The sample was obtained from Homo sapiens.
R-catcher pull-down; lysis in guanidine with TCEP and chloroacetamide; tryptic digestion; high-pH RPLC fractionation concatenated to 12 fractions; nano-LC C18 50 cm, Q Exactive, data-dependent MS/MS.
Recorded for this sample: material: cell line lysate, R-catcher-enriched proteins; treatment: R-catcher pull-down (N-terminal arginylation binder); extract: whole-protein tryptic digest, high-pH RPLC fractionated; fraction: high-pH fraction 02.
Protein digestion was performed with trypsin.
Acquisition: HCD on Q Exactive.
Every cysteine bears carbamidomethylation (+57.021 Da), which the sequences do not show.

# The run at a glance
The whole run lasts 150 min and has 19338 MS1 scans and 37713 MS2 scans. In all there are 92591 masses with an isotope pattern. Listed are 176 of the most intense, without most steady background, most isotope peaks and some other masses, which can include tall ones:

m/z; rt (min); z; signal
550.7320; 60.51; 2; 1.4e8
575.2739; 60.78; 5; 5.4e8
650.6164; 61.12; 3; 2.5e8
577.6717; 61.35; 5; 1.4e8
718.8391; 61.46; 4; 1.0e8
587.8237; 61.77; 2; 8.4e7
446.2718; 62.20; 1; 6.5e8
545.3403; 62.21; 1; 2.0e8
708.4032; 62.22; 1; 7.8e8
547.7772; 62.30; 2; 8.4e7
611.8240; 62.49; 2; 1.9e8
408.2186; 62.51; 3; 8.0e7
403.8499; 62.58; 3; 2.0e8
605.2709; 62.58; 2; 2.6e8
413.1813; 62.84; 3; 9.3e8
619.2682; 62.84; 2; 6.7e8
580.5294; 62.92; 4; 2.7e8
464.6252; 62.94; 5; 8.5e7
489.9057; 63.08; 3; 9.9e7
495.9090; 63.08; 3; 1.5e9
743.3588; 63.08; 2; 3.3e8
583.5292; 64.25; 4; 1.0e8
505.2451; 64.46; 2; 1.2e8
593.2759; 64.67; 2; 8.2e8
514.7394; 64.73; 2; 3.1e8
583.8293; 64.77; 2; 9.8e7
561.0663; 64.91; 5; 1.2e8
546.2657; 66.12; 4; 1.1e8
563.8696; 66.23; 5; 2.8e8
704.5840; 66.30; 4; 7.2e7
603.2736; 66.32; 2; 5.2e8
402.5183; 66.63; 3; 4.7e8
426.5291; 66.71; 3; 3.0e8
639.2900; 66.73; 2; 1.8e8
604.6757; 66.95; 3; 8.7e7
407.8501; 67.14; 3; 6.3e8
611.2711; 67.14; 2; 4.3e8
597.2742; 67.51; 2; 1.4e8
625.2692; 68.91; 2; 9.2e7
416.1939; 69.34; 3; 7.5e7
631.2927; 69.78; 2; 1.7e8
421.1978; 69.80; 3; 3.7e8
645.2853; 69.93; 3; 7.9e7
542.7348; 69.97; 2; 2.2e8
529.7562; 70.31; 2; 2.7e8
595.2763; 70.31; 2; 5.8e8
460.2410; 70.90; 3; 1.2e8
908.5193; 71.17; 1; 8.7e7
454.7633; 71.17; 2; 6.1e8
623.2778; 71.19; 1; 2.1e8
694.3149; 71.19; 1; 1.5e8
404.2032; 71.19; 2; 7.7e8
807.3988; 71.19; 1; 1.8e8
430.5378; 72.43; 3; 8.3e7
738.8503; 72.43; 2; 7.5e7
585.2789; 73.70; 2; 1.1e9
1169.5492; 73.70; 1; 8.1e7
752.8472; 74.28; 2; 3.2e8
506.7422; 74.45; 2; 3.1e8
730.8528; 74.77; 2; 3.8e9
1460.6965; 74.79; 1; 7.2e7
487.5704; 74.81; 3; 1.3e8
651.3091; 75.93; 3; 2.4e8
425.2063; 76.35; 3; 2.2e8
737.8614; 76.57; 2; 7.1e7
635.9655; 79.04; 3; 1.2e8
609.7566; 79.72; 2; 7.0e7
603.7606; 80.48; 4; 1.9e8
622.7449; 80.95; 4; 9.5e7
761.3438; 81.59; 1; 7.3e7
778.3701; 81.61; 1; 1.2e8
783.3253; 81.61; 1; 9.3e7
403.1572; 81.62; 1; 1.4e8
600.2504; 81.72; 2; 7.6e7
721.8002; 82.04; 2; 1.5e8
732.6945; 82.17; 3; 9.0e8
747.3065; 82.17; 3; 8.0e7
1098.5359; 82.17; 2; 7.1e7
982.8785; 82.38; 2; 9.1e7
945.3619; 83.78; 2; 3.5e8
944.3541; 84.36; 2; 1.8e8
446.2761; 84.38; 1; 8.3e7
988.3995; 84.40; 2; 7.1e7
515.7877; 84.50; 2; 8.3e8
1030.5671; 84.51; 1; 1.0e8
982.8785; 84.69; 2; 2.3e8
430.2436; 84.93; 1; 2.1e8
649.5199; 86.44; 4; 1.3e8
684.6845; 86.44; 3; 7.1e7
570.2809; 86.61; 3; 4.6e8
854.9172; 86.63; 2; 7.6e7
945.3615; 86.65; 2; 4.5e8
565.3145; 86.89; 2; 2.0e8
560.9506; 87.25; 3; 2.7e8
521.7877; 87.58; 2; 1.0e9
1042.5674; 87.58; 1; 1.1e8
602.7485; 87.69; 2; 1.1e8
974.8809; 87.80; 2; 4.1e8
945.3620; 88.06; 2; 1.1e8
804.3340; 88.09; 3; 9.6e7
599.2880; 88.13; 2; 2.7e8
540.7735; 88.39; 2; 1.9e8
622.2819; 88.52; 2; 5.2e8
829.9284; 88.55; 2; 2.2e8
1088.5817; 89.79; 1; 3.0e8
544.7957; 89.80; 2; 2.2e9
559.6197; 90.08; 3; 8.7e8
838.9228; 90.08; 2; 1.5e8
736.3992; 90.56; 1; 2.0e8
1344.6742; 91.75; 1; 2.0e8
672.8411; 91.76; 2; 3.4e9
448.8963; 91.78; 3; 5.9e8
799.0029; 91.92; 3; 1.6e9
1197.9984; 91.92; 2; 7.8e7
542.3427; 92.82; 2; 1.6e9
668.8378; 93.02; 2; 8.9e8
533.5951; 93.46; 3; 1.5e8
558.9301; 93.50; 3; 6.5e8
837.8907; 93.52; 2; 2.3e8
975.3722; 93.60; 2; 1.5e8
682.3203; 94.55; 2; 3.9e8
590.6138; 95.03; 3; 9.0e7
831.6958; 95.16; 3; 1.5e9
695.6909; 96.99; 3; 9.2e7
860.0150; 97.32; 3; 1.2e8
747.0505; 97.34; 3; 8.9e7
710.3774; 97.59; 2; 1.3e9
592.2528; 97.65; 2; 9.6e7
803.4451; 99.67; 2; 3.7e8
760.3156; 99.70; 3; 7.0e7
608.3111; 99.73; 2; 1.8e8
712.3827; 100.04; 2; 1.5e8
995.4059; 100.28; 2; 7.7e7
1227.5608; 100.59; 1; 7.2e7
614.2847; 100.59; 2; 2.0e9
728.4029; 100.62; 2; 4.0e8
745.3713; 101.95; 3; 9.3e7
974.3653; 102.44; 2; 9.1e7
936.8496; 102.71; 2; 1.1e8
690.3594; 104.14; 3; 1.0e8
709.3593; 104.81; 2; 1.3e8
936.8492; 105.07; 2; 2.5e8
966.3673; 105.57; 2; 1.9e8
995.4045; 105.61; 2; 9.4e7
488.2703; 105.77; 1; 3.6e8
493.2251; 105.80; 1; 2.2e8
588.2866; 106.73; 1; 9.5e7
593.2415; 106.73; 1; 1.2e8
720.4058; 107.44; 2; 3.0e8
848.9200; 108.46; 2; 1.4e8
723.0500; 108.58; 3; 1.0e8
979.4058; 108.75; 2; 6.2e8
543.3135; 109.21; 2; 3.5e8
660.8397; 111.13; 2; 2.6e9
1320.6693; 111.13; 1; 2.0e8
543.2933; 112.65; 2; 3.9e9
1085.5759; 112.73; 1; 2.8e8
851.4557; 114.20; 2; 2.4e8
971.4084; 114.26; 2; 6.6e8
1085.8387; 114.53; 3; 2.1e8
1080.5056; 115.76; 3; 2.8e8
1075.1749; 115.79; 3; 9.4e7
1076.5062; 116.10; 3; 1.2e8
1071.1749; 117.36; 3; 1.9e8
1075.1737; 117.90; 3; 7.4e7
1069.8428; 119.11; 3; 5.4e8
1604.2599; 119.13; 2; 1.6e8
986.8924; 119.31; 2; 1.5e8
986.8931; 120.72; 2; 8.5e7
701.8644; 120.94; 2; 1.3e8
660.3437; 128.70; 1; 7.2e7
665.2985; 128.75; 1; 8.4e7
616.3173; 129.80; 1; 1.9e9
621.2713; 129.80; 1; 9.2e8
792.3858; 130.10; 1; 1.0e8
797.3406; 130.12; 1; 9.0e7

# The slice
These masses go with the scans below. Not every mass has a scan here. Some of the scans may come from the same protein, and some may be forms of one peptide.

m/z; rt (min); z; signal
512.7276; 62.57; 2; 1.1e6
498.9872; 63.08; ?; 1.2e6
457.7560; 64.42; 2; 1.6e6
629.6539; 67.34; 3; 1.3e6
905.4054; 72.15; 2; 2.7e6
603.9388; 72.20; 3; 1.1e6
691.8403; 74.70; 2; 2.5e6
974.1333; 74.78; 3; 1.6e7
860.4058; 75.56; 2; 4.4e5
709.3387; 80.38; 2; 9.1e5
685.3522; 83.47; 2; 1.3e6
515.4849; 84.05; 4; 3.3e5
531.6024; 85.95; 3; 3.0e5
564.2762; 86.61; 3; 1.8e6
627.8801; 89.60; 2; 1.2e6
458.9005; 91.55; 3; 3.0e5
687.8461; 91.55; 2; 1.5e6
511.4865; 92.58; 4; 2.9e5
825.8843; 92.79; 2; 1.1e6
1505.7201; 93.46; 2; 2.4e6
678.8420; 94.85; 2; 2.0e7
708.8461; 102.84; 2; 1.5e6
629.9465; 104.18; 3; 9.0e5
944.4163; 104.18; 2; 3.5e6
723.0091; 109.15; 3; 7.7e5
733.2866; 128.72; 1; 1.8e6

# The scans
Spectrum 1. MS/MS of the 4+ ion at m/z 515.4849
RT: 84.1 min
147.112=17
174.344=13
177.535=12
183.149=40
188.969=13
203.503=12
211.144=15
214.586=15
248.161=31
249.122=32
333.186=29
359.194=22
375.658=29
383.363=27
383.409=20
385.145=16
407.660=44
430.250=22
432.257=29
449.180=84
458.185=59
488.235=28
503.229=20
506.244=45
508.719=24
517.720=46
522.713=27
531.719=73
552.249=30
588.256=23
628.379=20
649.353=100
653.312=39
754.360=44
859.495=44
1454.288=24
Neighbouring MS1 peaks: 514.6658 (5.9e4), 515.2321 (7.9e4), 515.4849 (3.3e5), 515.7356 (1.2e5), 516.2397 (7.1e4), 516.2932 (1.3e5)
Best candidate: REEHM[Oxidation]DTFIETFEETK selected as M+1 (confident, 99%)
Marked peaks: 449.180 [b7-H2O^2], 531.719 [b8^2], 458.185 [b7^2], 506.244 [y4], 407.660 [b6^2], 754.360 [y6], 653.312 [y5], 249.122 [int. TF], 248.161 [y2], 552.249 [b4], 488.235 [y4-H2O], 522.713 [b8-H2O^2], 588.256 [b9^2], 359.194 [y3-H2O], 147.112 [y1]

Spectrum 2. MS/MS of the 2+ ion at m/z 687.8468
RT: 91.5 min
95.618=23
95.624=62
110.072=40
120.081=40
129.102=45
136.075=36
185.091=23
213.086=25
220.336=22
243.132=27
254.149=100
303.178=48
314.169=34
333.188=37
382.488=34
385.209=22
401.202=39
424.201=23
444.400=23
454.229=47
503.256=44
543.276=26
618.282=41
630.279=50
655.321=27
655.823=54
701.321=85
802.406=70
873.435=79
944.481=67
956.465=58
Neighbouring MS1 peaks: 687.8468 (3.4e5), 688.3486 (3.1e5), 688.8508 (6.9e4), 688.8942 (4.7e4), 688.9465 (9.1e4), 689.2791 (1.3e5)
Best candidate: ASLETAIADAEQR (confident, 99%)
Marked peaks: 254.149 [b3-H2O], 873.435 [y8], 802.406 [y7], 956.465 [y9-H2O], 303.178 [y2], 503.256 [y4], 618.282 [y5], 401.202 [b4]

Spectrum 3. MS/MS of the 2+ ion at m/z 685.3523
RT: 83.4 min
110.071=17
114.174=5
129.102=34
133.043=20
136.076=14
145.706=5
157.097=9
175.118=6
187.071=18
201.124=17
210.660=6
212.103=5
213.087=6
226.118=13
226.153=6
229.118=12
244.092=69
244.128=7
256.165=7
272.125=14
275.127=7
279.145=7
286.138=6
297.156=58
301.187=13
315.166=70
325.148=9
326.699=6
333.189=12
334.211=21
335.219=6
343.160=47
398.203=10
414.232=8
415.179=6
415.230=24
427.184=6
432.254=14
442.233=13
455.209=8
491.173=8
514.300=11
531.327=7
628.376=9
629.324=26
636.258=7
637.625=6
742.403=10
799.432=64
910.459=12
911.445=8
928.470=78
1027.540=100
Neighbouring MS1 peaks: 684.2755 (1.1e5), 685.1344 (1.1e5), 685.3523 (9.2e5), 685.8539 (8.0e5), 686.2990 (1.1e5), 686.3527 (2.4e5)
Best candidate: ADGVVEGIDVNGPK (confident, 99%)
Marked peaks: 1027.540 [y10], 928.470 [y9], 315.166 [a4], 244.092 [b3], 799.432 [y8], 343.160 [b4], 129.102 [y1-H2O], 629.324 [y6], 415.230 [y4], 187.071 [b2], 201.124 [int. VE-CO], 272.125 [int. DGV], 442.233 [b5], 301.187 [y3], 229.118 [int. VE], 910.459 [y9-H2O], 514.300 [y5], 398.203 [y4-NH3], 742.403 [y7], 157.097 [int. GV], 325.148 [b4-H2O], 911.445 [y9-NH3], 414.232 [a5], 256.165 [int. GVV], 286.138 [int. VEG], 226.153 [y2-H2O], 415.179 [int. EGID]

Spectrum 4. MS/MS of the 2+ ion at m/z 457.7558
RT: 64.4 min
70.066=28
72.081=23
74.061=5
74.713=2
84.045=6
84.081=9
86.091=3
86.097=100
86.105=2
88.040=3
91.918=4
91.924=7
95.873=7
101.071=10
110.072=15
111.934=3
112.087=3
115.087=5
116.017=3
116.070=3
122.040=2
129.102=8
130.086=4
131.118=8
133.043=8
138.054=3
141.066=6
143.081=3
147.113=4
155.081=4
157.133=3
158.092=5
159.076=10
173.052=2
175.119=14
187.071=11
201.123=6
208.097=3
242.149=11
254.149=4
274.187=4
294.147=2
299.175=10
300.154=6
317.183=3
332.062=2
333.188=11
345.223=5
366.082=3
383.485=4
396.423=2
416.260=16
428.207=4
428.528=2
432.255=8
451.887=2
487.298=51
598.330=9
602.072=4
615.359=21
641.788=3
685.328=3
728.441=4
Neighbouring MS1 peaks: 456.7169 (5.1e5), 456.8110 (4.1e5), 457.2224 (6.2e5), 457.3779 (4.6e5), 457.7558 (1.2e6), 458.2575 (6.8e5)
Best candidate: ADLQAAAVR (confident, 99%)
Marked peaks: 86.097 [Imm-L/I], 487.298 [y5], 72.081 [Imm-V], 615.359 [y6], 416.260 [y4], 175.119 [y1], 187.071 [b2], 242.149 [int. LQ], 159.076 [a2], 101.071 [Imm-Q], 598.330 [y6-NH3], 300.154 [b3], 84.045 [Imm-Q-NH3], 115.087 [int. AA-CO], 158.092 [y1-NH3], 345.223 [y3], 274.187 [y2], 728.441 [y7], 88.040 [Imm-D], 143.081 [int. AA], 112.087 [Imm-R-NH3]

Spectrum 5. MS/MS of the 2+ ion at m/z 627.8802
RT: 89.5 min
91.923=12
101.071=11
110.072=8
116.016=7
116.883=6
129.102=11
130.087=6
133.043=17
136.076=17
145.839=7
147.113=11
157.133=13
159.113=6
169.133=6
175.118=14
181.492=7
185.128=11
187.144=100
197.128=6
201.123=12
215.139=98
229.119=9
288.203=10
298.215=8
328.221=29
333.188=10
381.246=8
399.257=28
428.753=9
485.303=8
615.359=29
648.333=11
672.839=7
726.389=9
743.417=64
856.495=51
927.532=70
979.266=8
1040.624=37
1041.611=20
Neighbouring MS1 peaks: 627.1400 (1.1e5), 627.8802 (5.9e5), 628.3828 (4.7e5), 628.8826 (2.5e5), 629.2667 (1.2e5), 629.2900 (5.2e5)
Best candidate: TLLAIQQQALR (confident, 99%)
Marked peaks: 187.144 [a2], 215.139 [b2], 927.532 [y8], 743.417 [y6], 856.495 [y7], 1040.624 [y9], 328.221 [b3], 615.359 [y5], 399.257 [b4], 175.118 [y1], 157.133 [int. LA-CO], 185.128 [int. LA], 101.071 [Imm-Q], 288.203 [y2], 428.753 [y7^2], 726.389 [y6-NH3], 298.215 [int. LLA], 381.246 [b4-H2O], 197.128 [b2-H2O]

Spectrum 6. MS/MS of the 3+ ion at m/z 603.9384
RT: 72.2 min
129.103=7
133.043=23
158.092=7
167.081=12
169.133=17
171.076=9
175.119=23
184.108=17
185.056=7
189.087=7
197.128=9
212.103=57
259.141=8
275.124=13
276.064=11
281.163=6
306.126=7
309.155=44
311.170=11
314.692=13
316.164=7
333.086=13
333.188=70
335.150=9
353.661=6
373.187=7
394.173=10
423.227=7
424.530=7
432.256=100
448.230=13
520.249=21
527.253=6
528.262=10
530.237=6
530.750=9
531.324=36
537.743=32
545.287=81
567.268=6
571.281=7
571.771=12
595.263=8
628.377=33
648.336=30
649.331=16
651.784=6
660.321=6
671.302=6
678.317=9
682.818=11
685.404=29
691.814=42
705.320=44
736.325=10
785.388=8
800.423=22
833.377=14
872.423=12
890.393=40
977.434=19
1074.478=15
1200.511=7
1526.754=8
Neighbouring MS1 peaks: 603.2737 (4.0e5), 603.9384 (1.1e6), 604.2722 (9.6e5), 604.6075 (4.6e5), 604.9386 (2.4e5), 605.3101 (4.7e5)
Best candidate: ESPNPPNPSGQCPICR (confident, 99%)
Marked peaks: 545.287 [y4], 705.320 [y5], 309.155 [int. PNP], 691.814 [y12^2], 890.393 [y7], 537.743 [y9^2], 133.043 [Imm-C(cam)], 175.119 [y1], 520.249 [int. PNPPN], 977.434 [b10], 1074.478 [y9], 833.377 [b8], 448.230 [y3], 682.818 [y12-H2O^2], 736.325 [b7], 528.262 [y4-NH3], 335.150 [y2], 158.092 [y1-NH3], 189.087 [a2]

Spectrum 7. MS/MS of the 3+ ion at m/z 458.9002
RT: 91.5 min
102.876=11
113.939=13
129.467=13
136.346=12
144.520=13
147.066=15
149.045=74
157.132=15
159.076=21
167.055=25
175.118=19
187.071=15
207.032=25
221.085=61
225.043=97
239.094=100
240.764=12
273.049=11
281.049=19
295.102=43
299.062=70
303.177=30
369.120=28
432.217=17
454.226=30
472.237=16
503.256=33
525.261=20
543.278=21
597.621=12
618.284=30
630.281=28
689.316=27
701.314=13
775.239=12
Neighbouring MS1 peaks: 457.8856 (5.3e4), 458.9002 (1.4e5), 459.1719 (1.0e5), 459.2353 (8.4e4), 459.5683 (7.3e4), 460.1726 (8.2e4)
Same neutral mass as scan 2, at another charge and at about the same time. Shared peaks include that scan's y2, y4 and y5.
Best candidate: ASLETAIADAEQR (confident, 99%)
Marked peaks: 503.256 [y4], 618.284 [y5], 303.177 [y2], 689.316 [y6], 159.076 [b2], 175.118 [y1], 432.217 [y3]

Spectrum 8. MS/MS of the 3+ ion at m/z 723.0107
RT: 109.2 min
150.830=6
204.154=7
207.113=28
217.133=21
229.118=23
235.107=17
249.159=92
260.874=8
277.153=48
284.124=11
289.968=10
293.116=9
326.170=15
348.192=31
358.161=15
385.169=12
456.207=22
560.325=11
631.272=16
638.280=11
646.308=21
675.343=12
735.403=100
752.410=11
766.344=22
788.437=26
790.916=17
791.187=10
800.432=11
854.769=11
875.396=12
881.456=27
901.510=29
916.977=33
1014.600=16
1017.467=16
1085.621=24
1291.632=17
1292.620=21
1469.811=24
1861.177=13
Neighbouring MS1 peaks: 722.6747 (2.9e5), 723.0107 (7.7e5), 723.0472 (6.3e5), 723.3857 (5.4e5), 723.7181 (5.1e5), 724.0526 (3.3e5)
Best candidate: VEELCPFPLDSLQQEM[Oxidation]SK selected as M+1 (probable, 90%)
Marked peaks: 229.118 [b2], 766.344 [y6], 646.308 [y11^2], 1291.632 [y11], 631.272 [b5], 358.161 [b3], 875.396 [b7], 638.280 [y5]

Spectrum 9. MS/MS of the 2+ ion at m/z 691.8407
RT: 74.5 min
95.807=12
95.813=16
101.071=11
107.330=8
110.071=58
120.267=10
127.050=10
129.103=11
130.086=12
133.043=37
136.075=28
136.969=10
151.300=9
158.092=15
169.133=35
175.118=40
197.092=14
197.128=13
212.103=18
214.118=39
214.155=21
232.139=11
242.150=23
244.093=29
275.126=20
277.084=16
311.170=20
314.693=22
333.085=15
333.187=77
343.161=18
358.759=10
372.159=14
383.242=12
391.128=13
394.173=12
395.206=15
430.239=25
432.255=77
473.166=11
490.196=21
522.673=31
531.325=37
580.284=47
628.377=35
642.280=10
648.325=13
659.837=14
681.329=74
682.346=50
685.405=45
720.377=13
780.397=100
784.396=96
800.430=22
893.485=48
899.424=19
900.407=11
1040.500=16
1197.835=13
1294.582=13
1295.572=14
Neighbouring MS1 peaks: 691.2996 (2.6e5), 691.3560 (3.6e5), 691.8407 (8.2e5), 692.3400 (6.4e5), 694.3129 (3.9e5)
Best candidate: VNEM[Oxidation]IVTGQYGR (confident, 99%)
Marked peaks: 780.397 [y7], 681.329 [y6], 893.485 [y8], 580.284 [y5], 175.118 [y1], 214.118 [b2], 136.075 [Imm-Y], 490.196 [b4], 343.161 [b3], 1040.500 [y9], 395.206 [y3], 158.092 [y1-NH3], 197.092 [b2-NH3], 659.837 [parent-CH4SO^2], 391.128 [int. NEM[Oxidation]], 473.166 [b4-NH3], 232.139 [y2], 101.071 [Imm-Q]

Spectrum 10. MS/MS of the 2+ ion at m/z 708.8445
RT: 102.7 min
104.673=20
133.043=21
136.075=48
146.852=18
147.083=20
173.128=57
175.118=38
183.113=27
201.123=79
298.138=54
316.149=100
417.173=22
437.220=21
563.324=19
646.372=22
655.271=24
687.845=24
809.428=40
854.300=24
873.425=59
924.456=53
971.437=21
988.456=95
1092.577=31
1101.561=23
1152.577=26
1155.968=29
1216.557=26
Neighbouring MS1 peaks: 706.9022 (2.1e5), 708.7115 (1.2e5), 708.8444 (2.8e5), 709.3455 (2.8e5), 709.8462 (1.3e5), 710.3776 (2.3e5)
Best candidate: LSDLDYM[Oxidation]QFIR (confident, 99%)
Marked peaks: 316.149 [b3], 988.456 [y7], 201.123 [b2], 873.425 [y6], 173.128 [a2], 298.138 [b3-H2O], 924.456 [y7-CH4SO], 136.075 [Imm-Y], 809.428 [y6-CH4SO], 175.118 [y1], 183.113 [b2-H2O], 1216.557 [y9], 971.437 [y7-NH3], 437.220 [y6^2], 563.324 [y4]

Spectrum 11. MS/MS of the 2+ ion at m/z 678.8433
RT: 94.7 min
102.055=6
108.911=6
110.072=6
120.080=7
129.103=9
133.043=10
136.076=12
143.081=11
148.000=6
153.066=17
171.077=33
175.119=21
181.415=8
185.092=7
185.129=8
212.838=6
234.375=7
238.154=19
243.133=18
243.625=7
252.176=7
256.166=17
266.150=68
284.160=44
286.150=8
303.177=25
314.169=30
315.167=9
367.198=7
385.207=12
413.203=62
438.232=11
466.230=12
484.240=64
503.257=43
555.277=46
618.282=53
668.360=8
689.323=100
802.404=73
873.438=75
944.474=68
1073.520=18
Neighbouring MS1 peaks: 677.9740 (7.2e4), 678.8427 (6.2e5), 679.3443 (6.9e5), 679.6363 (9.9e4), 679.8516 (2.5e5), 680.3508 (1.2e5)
Compared with scan 7, the neutral mass is about 18.01 Da lighter. Recurring here: that scan's y1, y2, y4, y5 and y6.
Best candidate: AS[Dehydrated]LETAIADAEQR (possible, 55%); ASLE[Dehydrated]TAIADAEQR (unlikely, 20%); ASLET[Dehydrated]AIADAEQR (unlikely, 15%)
The fragments leave the site open.
Marked peaks for the leading candidate: 689.323 [y6], 873.438 [y8], 802.404 [y7], 484.240 [b5], 413.203 [int. S[Dehydrated]LET], 618.282 [y5], 555.277 [b6], 503.257 [y4], 303.177 [y2], 175.119 [y1], 243.133 [int. LE], 256.166 [int. AIA], 466.230 [b5-H2O], 286.150 [y2-NH3], 185.129 [int. AI], 668.360 [b7], 102.055 [Imm-E]

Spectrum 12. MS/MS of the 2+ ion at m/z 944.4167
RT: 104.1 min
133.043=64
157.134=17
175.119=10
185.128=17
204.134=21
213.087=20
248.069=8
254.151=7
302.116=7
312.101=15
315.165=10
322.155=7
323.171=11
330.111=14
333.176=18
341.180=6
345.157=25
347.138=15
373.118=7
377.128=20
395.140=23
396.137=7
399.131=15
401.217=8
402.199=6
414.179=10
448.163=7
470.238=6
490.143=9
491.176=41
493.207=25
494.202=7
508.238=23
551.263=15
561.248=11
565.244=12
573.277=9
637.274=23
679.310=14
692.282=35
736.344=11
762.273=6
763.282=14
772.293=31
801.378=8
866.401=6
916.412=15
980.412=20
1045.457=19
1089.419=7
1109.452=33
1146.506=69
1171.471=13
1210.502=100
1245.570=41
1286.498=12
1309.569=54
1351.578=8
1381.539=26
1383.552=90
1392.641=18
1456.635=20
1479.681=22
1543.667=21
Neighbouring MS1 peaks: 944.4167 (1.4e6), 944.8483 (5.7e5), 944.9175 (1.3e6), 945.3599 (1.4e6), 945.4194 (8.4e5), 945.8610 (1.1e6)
Best candidate: ALCSFVTEDEVEWM[Oxidation]R (confident, 99%)
Marked peaks: 1210.502 [y9], 1146.506 [y9-CH4SO], 133.043 [Imm-C(cam)], 1309.569 [y10], 1245.570 [y10-CH4SO], 1109.452 [y8], 345.157 [b3], 395.140 [int. CSF], 637.274 [y4], 508.238 [y3], 1479.681 [y12-CH4SO], 1543.667 [y12], 1456.635 [y11], 980.412 [y7], 377.128 [int. CSF-H2O], 1045.457 [y8-CH4SO], 1392.641 [y11-CH4SO], 157.134 [a2], 185.128 [b2], 916.412 [y7-CH4SO], 736.344 [y5], 561.248 [b5-H2O], 414.179 [b4-H2O], 175.119 [y1], 573.277 [y4-CH4SO], 494.202 [int. CSFV], 322.155 [y2]

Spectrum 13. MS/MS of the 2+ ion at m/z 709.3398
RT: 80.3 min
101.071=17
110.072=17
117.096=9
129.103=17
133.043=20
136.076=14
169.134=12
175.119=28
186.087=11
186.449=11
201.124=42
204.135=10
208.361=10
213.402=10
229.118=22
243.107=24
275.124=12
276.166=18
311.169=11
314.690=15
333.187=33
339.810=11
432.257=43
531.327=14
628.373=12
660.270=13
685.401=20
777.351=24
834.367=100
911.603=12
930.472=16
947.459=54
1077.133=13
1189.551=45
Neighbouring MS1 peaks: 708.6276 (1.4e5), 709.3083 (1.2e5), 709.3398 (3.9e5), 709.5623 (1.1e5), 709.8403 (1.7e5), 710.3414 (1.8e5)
Best candidate: VEGGQLGGEEWTR (confident, 99%)
Marked peaks: 834.367 [y7], 947.459 [y8], 1189.551 [y11], 201.124 [a2], 175.119 [y1], 243.107 [int. GGQ], 777.351 [y6], 229.118 [b2], 276.166 [y2], 101.071 [Imm-Q], 186.087 [int. GQ]

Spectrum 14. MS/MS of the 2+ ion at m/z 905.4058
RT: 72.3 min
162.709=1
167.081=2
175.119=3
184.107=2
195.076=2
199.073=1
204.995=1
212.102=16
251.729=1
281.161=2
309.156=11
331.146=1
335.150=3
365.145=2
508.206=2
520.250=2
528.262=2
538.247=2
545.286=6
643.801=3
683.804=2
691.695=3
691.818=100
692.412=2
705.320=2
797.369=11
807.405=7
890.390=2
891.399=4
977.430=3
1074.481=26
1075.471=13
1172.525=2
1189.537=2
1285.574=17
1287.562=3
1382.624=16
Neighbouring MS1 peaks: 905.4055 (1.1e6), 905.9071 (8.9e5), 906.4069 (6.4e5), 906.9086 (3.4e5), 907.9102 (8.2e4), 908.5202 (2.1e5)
Same neutral mass as scan 6, at another charge and at about the same time. The peaks in common include scan 6's b10, y1, y2, y4, y5, y7, y9 and y12^2.
Best candidate: ESPNPPNPSGQCPICR (confident, 99%)
Marked peaks: 691.818 [y12^2], 1074.481 [y9], 1285.574 [y11], 212.102 [int. PN], 1382.624 [y12], 309.156 [int. PNP], 797.369 [y14^2], 545.286 [y4], 335.150 [y2], 977.430 [b10], 175.119 [y1], 520.250 [int. PNPPN], 705.320 [y5], 890.390 [y7], 508.206 [b5-NH3], 528.262 [y4-NH3], 184.107 [int. PN-CO], 199.073 [b2-H2O]

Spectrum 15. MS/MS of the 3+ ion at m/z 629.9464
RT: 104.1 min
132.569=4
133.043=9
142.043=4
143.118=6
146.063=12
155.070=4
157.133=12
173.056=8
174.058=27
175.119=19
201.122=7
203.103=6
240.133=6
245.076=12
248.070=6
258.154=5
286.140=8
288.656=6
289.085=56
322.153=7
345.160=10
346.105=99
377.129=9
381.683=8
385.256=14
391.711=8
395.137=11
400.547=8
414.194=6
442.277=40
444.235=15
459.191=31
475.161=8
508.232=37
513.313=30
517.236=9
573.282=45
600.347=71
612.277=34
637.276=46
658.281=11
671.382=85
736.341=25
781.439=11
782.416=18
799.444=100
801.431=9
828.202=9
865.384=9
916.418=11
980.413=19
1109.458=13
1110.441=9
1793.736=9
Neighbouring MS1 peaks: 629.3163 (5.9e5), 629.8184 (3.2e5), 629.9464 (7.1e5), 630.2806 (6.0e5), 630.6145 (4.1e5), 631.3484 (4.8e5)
The same neutral mass as scan 12, at another charge and at about the same time. Recurring here: that scan's b3, y1, y2, y3, y4, y5, y7 and y8.
Best candidate: ALCSFVTEDEVEWM[Oxidation]R (confident, 99%)
Marked peaks: 637.276 [y4], 508.232 [y3], 736.341 [y5], 980.413 [y7], 175.119 [y1], 444.235 [y3-CH4SO], 1109.458 [y8], 157.133 [a2], 916.418 [y7-CH4SO], 345.160 [b3], 865.384 [y6], 133.043 [Imm-C(cam)], 322.153 [y2], 258.154 [y2-CH4SO]

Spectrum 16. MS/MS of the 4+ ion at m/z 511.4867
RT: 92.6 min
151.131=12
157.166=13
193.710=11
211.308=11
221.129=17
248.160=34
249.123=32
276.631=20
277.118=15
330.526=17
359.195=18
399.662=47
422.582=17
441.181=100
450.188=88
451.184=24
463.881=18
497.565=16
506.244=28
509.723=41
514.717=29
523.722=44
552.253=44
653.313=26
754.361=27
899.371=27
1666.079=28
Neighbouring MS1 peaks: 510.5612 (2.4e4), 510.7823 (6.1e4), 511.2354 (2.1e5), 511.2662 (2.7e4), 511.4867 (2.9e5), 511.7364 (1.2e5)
Best candidate: REEHMDTFIETFEETK selected as M+1 (confident, 99%)
Marked peaks: 441.181 [b7-H2O^2], 450.188 [b7^2], 399.662 [b6^2], 552.253 [b4], 523.722 [b8^2], 248.160 [y2], 249.123 [int. TF], 514.717 [b8-H2O^2], 506.244 [y4], 754.361 [y6], 899.371 [b7], 653.313 [y5], 276.631 [b4^2], 359.195 [y3-H2O], 463.881 [b11^3], 221.129 [int. TF-CO], 277.118 [int. FE]

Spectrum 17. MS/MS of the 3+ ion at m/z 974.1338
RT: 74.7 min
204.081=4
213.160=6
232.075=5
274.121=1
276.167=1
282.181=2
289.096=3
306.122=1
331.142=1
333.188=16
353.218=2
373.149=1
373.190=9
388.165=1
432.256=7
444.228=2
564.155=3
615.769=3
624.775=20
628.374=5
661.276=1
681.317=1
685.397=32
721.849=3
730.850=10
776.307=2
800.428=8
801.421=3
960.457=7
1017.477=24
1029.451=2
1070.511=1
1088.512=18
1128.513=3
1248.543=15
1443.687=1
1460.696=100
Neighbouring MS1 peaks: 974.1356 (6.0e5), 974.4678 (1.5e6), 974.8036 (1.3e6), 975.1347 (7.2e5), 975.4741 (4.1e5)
Best candidate: unidentified

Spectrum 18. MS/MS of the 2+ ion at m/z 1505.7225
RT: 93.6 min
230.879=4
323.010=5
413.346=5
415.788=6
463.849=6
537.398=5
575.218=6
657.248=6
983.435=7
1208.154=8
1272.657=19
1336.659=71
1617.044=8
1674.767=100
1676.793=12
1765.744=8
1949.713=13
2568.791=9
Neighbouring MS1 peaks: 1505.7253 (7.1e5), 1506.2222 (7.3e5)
Best candidate: not identified

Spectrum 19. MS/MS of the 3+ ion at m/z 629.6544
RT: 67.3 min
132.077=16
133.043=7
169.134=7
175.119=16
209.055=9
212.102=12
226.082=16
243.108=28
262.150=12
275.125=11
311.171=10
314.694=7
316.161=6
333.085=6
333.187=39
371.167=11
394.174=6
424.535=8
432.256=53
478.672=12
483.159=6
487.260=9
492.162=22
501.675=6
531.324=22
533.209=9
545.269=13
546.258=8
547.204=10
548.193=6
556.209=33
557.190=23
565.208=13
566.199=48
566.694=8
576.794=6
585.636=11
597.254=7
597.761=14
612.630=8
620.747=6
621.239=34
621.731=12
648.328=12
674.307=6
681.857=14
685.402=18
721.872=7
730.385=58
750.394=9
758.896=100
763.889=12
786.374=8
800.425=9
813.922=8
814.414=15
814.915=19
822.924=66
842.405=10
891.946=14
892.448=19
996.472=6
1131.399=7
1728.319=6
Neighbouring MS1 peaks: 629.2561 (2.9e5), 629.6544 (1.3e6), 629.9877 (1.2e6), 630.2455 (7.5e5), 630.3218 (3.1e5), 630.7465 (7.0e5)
Best candidate: NQQGPPLRGPPAEGPESR (confident, 99%)
Marked peaks: 758.896 [y15^2], 822.924 [y16^2], 730.385 [y14^2], 243.108 [b2], 814.915 [y16-NH3^2 isotope], 175.119 [y1], 226.082 [b2-NH3], 814.414 [y16-NH3^2], 681.857 [y13^2], 545.269 [y5], 262.150 [y2], 371.167 [b3], 842.405 [y8], 813.922 [y16-H2O^2], 721.872 [y14-NH3^2], 996.472 [y10], 576.794 [y11^2], 674.307 [y6]

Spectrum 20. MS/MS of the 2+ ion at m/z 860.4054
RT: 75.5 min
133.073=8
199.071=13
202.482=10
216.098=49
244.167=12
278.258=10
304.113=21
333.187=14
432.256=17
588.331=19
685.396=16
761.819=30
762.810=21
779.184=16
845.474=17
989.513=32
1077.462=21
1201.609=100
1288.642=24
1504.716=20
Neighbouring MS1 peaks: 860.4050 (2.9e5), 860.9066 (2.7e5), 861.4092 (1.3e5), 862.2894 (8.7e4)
Best candidate: SQTDSPDGSSGLGISSPK (probable, 90%)
Marked peaks: 1201.609 [y13], 216.098 [b2], 1288.642 [y14], 304.113 [int. TDS], 1504.716 [y16], 588.331 [y6], 845.474 [y9], 199.071 [b2-NH3], 244.167 [y2]

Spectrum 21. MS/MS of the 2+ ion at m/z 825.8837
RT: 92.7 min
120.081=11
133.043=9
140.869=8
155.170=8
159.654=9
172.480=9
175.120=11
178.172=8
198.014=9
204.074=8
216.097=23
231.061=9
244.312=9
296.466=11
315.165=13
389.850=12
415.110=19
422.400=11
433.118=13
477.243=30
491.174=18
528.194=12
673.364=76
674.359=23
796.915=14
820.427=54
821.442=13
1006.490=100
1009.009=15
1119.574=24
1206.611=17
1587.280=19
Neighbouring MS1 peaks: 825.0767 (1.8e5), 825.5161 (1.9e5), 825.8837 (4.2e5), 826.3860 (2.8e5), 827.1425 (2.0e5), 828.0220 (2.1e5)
Best candidate: VDDDSLGEFPVTNSR (confident, 99%)
Marked peaks: 1006.490 [y9], 673.364 [y6], 820.427 [y7], 477.243 [y4], 1119.574 [y10], 216.097 [int. TN], 1206.611 [y11], 433.118 [int. DDDS], 315.165 [int. VTN], 175.120 [y1], 120.081 [Imm-F], 231.061 [int. DD]

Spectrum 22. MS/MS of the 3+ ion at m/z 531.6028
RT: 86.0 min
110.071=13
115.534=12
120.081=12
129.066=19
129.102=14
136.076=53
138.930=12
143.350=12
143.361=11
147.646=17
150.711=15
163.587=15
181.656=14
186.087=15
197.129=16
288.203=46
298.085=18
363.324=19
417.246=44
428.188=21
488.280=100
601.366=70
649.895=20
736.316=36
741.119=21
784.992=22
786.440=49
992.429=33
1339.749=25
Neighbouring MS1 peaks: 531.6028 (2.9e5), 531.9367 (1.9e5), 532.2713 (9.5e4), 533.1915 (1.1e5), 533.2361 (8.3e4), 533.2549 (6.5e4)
Best candidate: DKEAEYAGQLAELR (probable, 90%)
Marked peaks: 488.280 [y4], 601.366 [y5], 136.076 [Imm-Y], 786.440 [y7], 288.203 [y2], 417.246 [y3], 736.316 [b6], 992.429 [b9], 129.066 [int. AG], 186.087 [int. GQ]

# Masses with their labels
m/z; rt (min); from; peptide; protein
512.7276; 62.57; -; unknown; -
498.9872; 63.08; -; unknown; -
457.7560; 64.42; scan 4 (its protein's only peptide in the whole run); ADLQAAAVR; HGH1 (rests on one peptide)
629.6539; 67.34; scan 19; NQQGPPLRGPPAEGPESR; AMOTL2
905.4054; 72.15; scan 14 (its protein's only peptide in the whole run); ESPNPPNPSGQCPICR; MRPS18A (rests on one peptide)
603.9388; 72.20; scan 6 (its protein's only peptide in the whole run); ESPNPPNPSGQCPICR; MRPS18A (rests on one peptide)
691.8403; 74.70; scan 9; VNEM[Oxidation]IVTGQYGR; MRPL21
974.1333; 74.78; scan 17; unknown; -
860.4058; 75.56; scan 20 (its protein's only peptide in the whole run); SQTDSPDGSSGLGISSPK; OSER1 (rests on one peptide)
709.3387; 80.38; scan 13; VEGGQLGGEEWTR; SHC1
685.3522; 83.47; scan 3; ADGVVEGIDVNGPK; UBXN7
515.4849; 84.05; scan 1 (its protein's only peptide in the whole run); REEHM[Oxidation]DTFIETFEETK selected as M+1; IFT74 (rests on one peptide)
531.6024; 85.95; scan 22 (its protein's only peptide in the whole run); DKEAEYAGQLAELR; SKIL (rests on one peptide)
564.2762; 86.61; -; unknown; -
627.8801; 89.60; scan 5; TLLAIQQQALR; AMOTL2
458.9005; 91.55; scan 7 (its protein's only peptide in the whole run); ASLETAIADAEQR; KRT74 (or a close relative), a contaminant (rests on one peptide)
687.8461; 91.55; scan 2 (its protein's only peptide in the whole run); ASLETAIADAEQR; KRT74 (or a close relative), a contaminant (rests on one peptide)
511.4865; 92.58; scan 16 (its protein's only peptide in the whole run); REEHMDTFIETFEETK selected as M+1; IFT74 (rests on one peptide)
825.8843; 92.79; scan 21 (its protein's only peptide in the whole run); VDDDSLGEFPVTNSR; DPF2 (rests on one peptide)
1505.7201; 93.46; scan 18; unknown; -
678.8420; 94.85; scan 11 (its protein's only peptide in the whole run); AS[Dehydrated]LETAIADAEQR (site uncertain); KRT74 (or a close relative), a contaminant (rests on one peptide)
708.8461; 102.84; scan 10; LSDLDYM[Oxidation]QFIR; MRPS9
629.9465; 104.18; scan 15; ALCSFVTEDEVEWM[Oxidation]R; MRPS9
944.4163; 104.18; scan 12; ALCSFVTEDEVEWM[Oxidation]R; MRPS9
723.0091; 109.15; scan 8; VEELCPFPLDSLQQEM[Oxidation]SK selected as M+1; DHTKD1
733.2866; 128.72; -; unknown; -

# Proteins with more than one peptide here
- Scans 5 and 19: 2 peptides of Angiomotin-like protein 2 (AMOTL2, Q9Y2J4). These scans cover residues 30-40 and 190-207 of its 779 residues.
- Scans 10, 12 and 15: 2 peptides of Small ribosomal subunit protein uS9m (MRPS9, P82933). These scans cover residues 213-223 and 351-365 of its 396 residues.